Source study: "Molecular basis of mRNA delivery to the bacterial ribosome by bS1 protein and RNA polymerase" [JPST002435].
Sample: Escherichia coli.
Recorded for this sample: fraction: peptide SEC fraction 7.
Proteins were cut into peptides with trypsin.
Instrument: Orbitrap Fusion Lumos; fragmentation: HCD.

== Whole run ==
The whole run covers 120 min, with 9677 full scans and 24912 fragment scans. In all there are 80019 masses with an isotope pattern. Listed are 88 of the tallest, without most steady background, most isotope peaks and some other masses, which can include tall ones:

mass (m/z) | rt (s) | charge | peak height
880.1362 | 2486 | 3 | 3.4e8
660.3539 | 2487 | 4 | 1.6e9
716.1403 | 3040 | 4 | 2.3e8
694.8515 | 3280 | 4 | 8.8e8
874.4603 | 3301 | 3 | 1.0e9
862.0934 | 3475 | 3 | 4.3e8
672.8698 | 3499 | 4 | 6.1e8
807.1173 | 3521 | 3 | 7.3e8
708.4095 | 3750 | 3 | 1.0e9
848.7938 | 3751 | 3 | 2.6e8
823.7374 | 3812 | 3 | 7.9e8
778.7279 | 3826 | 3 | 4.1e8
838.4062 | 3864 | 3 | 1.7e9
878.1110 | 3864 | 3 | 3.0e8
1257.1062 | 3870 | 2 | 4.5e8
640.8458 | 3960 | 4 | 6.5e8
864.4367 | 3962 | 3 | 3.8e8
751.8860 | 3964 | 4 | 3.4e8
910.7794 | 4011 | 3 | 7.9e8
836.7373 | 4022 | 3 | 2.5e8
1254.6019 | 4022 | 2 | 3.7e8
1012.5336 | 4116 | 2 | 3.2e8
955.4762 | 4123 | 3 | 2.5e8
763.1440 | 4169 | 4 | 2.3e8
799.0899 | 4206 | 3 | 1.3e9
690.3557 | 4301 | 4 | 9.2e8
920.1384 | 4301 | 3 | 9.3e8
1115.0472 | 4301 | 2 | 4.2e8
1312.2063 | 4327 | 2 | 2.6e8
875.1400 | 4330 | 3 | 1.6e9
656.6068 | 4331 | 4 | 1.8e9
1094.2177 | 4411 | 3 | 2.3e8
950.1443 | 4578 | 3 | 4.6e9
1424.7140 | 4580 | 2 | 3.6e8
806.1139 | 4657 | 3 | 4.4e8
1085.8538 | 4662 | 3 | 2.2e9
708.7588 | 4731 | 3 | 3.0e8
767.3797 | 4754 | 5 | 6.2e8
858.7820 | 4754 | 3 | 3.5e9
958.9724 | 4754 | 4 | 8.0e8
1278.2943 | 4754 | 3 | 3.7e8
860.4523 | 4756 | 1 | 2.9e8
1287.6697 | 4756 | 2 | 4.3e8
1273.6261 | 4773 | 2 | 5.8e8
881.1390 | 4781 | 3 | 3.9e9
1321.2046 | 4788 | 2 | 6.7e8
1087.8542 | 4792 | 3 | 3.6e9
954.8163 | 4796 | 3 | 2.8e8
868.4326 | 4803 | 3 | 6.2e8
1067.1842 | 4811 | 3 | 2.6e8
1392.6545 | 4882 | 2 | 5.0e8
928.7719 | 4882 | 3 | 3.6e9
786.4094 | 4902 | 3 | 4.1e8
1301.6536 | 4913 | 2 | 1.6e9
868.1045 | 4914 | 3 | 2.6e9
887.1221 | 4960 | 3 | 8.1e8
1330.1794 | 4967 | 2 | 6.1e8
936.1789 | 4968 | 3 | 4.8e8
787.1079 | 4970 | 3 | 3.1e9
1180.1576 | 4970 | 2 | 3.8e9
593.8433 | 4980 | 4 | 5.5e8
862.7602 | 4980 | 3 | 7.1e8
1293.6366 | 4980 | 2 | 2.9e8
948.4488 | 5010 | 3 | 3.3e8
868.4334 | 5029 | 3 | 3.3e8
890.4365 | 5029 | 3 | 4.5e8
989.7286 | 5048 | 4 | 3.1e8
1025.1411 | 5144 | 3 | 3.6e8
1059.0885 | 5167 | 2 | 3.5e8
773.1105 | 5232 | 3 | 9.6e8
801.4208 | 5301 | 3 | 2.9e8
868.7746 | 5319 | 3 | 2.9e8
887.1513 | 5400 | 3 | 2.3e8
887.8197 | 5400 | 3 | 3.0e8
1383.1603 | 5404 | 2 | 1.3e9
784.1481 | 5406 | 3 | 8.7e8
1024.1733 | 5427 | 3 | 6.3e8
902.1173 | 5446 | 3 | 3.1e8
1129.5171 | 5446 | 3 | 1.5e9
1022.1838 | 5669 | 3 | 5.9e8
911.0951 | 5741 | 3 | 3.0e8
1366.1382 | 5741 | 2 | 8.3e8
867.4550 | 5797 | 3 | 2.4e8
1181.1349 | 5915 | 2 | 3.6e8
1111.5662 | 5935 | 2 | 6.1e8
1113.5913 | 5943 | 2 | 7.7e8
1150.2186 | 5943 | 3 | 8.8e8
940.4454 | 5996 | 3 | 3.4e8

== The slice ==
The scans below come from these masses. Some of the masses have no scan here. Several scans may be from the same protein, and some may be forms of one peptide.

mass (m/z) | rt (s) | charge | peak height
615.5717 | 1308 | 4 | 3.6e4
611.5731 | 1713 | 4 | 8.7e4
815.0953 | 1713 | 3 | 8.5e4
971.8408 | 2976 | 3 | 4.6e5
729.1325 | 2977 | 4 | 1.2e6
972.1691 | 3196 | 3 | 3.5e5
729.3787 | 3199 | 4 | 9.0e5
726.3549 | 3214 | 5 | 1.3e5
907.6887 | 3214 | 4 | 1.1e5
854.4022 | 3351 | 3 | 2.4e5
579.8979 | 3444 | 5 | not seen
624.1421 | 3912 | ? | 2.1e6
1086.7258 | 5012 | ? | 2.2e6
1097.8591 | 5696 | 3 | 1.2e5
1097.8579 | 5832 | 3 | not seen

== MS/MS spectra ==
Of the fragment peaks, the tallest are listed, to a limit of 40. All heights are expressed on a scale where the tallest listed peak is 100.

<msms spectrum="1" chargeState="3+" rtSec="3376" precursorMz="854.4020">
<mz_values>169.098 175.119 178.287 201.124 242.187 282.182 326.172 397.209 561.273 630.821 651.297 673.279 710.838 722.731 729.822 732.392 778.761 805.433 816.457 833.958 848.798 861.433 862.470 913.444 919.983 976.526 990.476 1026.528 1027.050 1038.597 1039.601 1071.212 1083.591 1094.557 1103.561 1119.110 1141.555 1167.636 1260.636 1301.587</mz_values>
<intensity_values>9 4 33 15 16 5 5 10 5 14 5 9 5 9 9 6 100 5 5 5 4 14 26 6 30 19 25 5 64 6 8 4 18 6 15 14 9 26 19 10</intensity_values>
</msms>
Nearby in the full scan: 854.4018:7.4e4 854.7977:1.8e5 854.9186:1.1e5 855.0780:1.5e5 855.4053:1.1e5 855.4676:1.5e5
Top candidate: unassigned

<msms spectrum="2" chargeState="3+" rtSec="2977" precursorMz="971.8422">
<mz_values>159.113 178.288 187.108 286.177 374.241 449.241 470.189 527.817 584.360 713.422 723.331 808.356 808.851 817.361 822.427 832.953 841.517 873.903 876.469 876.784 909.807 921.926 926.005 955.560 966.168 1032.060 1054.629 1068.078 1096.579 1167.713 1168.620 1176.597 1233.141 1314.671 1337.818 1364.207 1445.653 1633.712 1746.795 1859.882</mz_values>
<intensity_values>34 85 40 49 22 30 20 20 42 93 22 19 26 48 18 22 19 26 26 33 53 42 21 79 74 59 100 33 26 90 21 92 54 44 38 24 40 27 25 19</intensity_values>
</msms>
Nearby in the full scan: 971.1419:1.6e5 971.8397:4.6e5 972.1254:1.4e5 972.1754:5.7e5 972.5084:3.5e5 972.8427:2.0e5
Top candidate: SVVYIC[Carbamidomethyl]EHNTNGAMGIIVNKPLENLK
Estimated probability: 0.99
Assigned peaks: a2 (159.113), b2 (187.108), b3 (286.177), y3 (374.241), b4 (449.241), y9(2+) (527.817), y10(2+) (584.360), y6 (713.422), b13(2+) (723.331), b15-H2O(2+) (808.356), b15-NH3(2+) (808.851), b15(2+) (817.361), y7 (841.517), b16(2+) (873.903), y23(3+) (876.784), y24(3+) (909.807), b17-NH3(2+) (921.926), y8 (955.560), p-NH3(3+) (966.168), y19(2+) (1032.060), y9 (1054.629), y20(2+) (1096.579), y10 (1167.713), y21(2+) (1176.597), y22(2+) (1233.141), y23(2+) (1314.671), y12 (1337.818), y24(2+) (1364.207), b13 (1445.653), b15 (1633.712), b16 (1746.795), b17 (1859.882)

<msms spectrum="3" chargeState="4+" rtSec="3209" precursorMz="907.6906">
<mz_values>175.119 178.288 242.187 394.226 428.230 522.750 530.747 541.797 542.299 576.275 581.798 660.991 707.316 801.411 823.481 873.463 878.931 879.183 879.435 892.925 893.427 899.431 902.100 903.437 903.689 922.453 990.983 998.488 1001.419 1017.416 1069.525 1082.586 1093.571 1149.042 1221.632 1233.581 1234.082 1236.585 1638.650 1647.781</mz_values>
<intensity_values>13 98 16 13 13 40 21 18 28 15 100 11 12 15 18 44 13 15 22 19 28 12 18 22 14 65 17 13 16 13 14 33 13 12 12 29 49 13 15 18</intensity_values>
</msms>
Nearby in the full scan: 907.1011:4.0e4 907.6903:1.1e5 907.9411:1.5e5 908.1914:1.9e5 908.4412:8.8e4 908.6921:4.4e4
Top candidate: DLVGERDNVVFSC[Carbamidomethyl]GVHPLNQNDPYDVEDLRR
Estimated probability: 0.90
Assigned peaks: y1 (175.119), y6(2+) (394.226), y9(2+) (581.798), y16(3+) (660.991), y30(4+) (878.931), y30(4+) M+1 (879.183), y30(4+) M+2 (879.435), b16(2+) (892.925), b16(2+) M+1 (893.427), b8 (899.431), p-NH3(4+) (903.437), p-NH3(4+) M+1 (903.689), y15(2+) (922.453), y16(2+) (990.983), b9 (998.488), y19(2+) (1149.042), b22(2+) (1233.581), b22(2+) M+1 (1234.082), b15 (1647.781)

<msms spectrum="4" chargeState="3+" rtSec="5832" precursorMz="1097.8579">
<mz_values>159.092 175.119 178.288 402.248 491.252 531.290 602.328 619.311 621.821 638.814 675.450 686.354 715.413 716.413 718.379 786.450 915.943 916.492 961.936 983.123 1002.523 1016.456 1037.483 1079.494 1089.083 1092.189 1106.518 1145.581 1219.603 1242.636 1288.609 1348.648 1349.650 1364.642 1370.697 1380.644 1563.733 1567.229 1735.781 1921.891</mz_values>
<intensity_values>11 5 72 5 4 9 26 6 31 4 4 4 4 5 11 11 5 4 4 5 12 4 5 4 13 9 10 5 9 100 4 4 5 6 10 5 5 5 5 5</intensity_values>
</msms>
Top candidate: LVYDQVSDWLENTGDWQPE[Methyl]SEAIAEQVR
Estimated probability: 0.90
Assigned peaks: imm. W (159.092), y1 (175.119), y3 (402.248), b4 (491.252), y4 (531.290), y5 (602.328), b5 (619.311), y11(2+) (621.821), y6 (715.413), b6 (718.379), y7 (786.450), y9 (1002.523), p-NH3(3+) (1092.189), b9 (1106.518), y10 (1145.581), b10 (1219.603), y11 (1242.636), b11 (1348.648), b11 M+1 (1349.650), y12 (1370.697), b13 (1563.733), b15 (1735.781)

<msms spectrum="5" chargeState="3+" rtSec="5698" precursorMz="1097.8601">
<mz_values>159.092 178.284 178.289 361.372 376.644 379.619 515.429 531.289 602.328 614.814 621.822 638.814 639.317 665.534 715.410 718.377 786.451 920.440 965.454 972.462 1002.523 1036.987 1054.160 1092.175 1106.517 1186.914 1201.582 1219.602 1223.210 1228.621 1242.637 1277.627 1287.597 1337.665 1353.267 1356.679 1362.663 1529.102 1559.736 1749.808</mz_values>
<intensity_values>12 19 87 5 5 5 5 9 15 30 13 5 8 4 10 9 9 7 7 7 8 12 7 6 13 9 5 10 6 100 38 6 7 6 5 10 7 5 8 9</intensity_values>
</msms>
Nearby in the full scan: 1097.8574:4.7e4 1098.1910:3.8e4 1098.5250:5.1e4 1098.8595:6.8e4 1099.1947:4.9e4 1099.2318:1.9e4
Top candidate: LVYDQVSDWLE[Methyl]NTGDWQPESEAIAEQVR
Estimated probability: 0.40
Assigned peaks: imm. W (159.092), y4 (531.289), y5 (602.328), y11(2+) (614.814), y6 (715.410), b6 (718.377), y7 (786.451), b8 (920.440), y17(2+) (965.454), y9 (1002.523), y18(2+) (1036.987), p-NH3(3+) (1092.175), b9 (1106.517), b10-H2O (1201.582), b10 (1219.602), y11 (1228.621), y22(2+) (1287.597), y12 (1356.679), b11 (1362.663), b13-H2O (1559.736), b15 (1749.808)

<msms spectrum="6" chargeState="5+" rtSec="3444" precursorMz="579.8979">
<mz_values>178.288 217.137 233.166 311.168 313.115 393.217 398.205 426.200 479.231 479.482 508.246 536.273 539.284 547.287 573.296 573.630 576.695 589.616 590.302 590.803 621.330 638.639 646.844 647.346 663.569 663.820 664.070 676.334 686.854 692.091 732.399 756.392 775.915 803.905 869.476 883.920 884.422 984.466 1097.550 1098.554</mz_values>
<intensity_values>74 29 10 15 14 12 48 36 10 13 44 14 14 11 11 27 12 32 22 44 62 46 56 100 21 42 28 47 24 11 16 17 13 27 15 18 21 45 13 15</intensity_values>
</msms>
Top candidate: EKLAEQGIIFC[Carbamidomethyl]SFGEAIHDHPELVR
Estimated probability: 0.90
Assigned peaks: y14(3+) (536.273), y15(3+) (589.616), y16(3+) (638.639), y17(3+) (676.334), y12(2+) (686.854), b7 (756.392), y14(2+) (803.905), b8 (869.476), y15(2+) (883.920), y15(2+) M+1 (884.422)

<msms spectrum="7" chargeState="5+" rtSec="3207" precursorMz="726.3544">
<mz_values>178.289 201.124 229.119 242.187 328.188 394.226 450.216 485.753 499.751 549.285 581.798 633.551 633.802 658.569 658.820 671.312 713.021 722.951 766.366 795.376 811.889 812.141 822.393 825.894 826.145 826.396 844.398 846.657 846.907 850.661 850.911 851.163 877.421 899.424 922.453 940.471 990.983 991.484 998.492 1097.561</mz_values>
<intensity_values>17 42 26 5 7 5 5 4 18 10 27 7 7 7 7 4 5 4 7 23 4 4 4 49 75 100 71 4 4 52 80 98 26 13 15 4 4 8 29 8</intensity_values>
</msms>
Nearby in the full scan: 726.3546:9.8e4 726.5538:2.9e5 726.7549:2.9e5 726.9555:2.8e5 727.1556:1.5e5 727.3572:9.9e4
Same neutral mass as scan 3, in a different charge state and at about the same time. Shared peaks include that scan's b8, b9, y6(2+), y9(2+), y15(2+) and y16(2+).
Top candidate: DLVGERDNVVFSC[Carbamidomethyl]GVHPLNQNDPYDVEDLRR
Estimated probability: 0.90
Assigned peaks: a2 (201.124), b2 (229.119), b3 (328.188), y6(2+) (394.226), b8(2+) (450.216), b9(2+) (499.751), b10(2+) (549.285), y9(2+) (581.798), y18(3+) (713.021), p-NH3(5+) (722.951), y19(3+) (766.366), y20(3+) (795.376), y21(3+) (844.398), y22(3+) (877.421), b8 (899.424), y15(2+) (922.453), y16(2+) (990.983), y16(2+) M+1 (991.484), b9 (998.492), b10 (1097.561)

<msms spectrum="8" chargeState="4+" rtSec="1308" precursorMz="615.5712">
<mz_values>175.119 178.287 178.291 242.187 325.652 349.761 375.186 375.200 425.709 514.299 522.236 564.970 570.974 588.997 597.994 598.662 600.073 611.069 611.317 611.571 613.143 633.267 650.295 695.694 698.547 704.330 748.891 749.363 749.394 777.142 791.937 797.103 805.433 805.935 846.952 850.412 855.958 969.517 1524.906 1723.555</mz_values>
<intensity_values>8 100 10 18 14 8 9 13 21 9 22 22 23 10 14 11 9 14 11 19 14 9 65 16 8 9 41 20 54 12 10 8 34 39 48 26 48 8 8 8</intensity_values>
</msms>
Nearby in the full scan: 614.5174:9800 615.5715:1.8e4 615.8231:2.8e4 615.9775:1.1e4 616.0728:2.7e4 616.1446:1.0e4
Top candidate: AVIKGETATRPQDEITVQM[Oxidation]AER
Estimated probability: 0.90
Assigned peaks: y1 (175.119), internal IK (242.187), y5(2+) (325.652), y6(2+) (375.186), y3 (375.200), y7(2+) (425.709), b10(2+) (514.299), y4 (522.236), b16(3+) (570.974), p-H2O(4+) (611.069), p-NH3(4+) (611.317), p-NH3(4+) M+1 (611.571), y5-NH3 (633.267), y5 (650.295), b19(3+) (695.694), b14(2+) (748.891), y6 (749.363), b14(2+) M+1 (749.394), b15(2+) (805.433), b15(2+) M+1 (805.935), b16-H2O(2+) (846.952), y7 (850.412), b16(2+) (855.958), b18(2+) (969.517)

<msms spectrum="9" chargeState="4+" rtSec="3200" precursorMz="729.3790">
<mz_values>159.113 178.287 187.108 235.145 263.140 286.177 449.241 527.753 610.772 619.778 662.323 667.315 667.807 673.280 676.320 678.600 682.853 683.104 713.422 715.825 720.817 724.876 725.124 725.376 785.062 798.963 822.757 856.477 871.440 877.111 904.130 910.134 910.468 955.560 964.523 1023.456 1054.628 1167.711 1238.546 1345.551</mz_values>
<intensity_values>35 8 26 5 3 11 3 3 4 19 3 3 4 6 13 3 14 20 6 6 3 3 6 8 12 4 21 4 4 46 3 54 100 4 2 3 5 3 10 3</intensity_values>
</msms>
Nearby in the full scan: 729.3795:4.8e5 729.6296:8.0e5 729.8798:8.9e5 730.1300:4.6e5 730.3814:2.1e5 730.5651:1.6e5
Compared with scan 2, the neutral mass is about 0.98 Da heavier. The peaks in common include scan 2's b2, b3, b4, y6, y8, y9 and y10. Moved by the same mass, divided by the ion's charge: scan 2's y23(3+) to 877.111, y24(3+) to 910.134.
Top candidate: SVVYIC[Carbamidomethyl]EHNTN[Deamidated]GAMGIIVNKPLENLK
Estimated probability: 0.85
Assigned peaks: a2 (159.113), b2 (187.108), internal VY-CO (235.145), internal VY (263.140), b3 (286.177), b4 (449.241), y24(4+) (682.853), y24(4+) M+1 (683.104), y6 (713.422), p-H2O(4+) (724.876), p-NH3(4+) (725.124), p-NH3(4+) M+1 (725.376), y21(3+) (785.062), y15(2+) (798.963), y22(3+) (822.757), y16(2+) (856.477), y23(3+) (877.111), y24(3+) (910.134), y24(3+) M+1 (910.468), y8 (955.560), y9 (1054.628), y10 (1167.711)

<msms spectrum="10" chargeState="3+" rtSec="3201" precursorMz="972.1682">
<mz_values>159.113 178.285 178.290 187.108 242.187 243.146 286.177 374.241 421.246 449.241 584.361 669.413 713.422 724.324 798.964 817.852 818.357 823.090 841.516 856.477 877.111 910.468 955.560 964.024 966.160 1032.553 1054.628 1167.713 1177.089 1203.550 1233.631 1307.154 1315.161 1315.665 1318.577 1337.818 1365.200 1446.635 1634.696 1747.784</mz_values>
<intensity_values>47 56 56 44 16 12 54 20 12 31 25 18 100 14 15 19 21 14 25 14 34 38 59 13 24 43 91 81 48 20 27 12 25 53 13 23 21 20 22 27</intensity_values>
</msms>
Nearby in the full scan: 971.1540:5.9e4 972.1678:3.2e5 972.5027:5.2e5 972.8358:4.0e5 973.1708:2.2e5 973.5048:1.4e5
The same neutral mass as scan 9, at another charge and at about the same time. Shared peaks include scan 9's b4, y6, y8, y9, y10, y15(2+), y16(2+) and y23(3+).
Top candidate: SVVYIC[Carbamidomethyl]EHNTN[Deamidated]GAMGIIVNKPLENLK
Estimated probability: 0.99
Assigned peaks: a2 (159.113), b2 (187.108), y2-H2O (242.187), internal NK (243.146), b3 (286.177), y3 (374.241), a4 (421.246), b4 (449.241), y10(2+) (584.361), y12(2+) (669.413), y6 (713.422), y15(2+) (798.964), b15(2+) (817.852), b15(2+) M+1 (818.357), y7 (841.516), y16(2+) (856.477), y23(3+) (877.111), y8 (955.560), y18(2+) (964.024), p-H2O(3+) (966.160), y19(2+) (1032.553), y9 (1054.628), y10 (1167.713), y21(2+) (1177.089), b10 (1203.550), y22(2+) (1233.631), y23(2+) (1315.161), y23(2+) M+1 (1315.665), b11 (1318.577), y12 (1337.818), b13 (1446.635), b15 (1634.696), b16 (1747.784)

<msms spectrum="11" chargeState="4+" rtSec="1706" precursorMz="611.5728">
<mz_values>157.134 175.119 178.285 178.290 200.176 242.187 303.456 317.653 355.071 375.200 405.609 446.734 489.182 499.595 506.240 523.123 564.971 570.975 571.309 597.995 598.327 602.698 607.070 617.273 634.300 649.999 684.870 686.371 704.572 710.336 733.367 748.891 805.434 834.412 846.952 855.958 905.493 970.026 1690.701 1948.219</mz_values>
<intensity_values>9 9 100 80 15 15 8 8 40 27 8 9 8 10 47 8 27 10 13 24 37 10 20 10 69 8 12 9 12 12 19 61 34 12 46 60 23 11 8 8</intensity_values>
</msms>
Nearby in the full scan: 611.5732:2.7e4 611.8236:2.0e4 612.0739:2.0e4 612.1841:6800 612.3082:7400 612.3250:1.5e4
Relative to scan 8, this peptide measures about 15.99 Da lighter. Shared peaks include that scan's b14(2+), b15(2+), b16(2+), b16(3+), y1 and y3. Shifted by that mass, divided by the ion's charge: that scan's y4 to 506.240, y5 to 634.300, y5(2+) to 317.653, y6 to 733.367, y7 to 834.412.
Top candidate: AVIKGETATRPQDEITVQMAER
Estimated probability: 0.90
Assigned peaks: y1 (175.119), internal IK (242.187), y5(2+) (317.653), y3 (375.200), b14(3+) (499.595), y4 (506.240), b16(3+) (570.975), b16(3+) M+1 (571.309), p-H2O(4+) (607.070), y5-NH3 (617.273), y5 (634.300), y6 (733.367), b14(2+) (748.891), b15(2+) (805.434), y7 (834.412), b16-H2O(2+) (846.952), b16(2+) (855.958), b17(2+) (905.493)

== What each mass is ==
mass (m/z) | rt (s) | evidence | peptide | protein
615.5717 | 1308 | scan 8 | AVIKGETATRPQDEITVQM[Oxidation]AER | rnb
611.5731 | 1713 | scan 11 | AVIKGETATRPQDEITVQMAER | rnb
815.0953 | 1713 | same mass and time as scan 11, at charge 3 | AVIKGETATRPQDEITVQMAER | rnb
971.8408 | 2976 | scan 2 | SVVYIC[Carbamidomethyl]EHNTNGAMGIIVNKPLENLK | yqgE
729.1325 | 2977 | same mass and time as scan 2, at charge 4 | SVVYIC[Carbamidomethyl]EHNTNGAMGIIVNKPLENLK | yqgE
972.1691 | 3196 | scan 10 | SVVYIC[Carbamidomethyl]EHNTN[Deamidated]GAMGIIVNKPLENLK | yqgE
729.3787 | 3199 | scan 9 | SVVYIC[Carbamidomethyl]EHNTN[Deamidated]GAMGIIVNKPLENLK | yqgE
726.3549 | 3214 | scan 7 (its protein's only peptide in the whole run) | DLVGERDNVVFSC[Carbamidomethyl]GVHPLNQNDPYDVEDLRR | ycfH (rests on one peptide)
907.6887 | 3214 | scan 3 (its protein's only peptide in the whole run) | DLVGERDNVVFSC[Carbamidomethyl]GVHPLNQNDPYDVEDLRR | ycfH (rests on one peptide)
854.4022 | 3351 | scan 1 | unassigned | -
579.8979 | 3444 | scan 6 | EKLAEQGIIFC[Carbamidomethyl]SFGEAIHDHPELVR | sufB
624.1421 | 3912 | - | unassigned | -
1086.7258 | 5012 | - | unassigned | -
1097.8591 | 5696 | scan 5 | LVYDQVSDWLE[Methyl]NTGDWQPESEAIAEQVR (only a guess) | rnb, if the peptide is right
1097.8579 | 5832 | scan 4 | LVYDQVSDWLENTGDWQPE[Methyl]SEAIAEQVR | rnb

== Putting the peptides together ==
- Scans 4, 8 and 11: 2 peptides of Exoribonuclease 2 (rnb, P30850). These scans cover residues 311-338 and 513-534 of its 644 residues. Scan 5 may belong here too.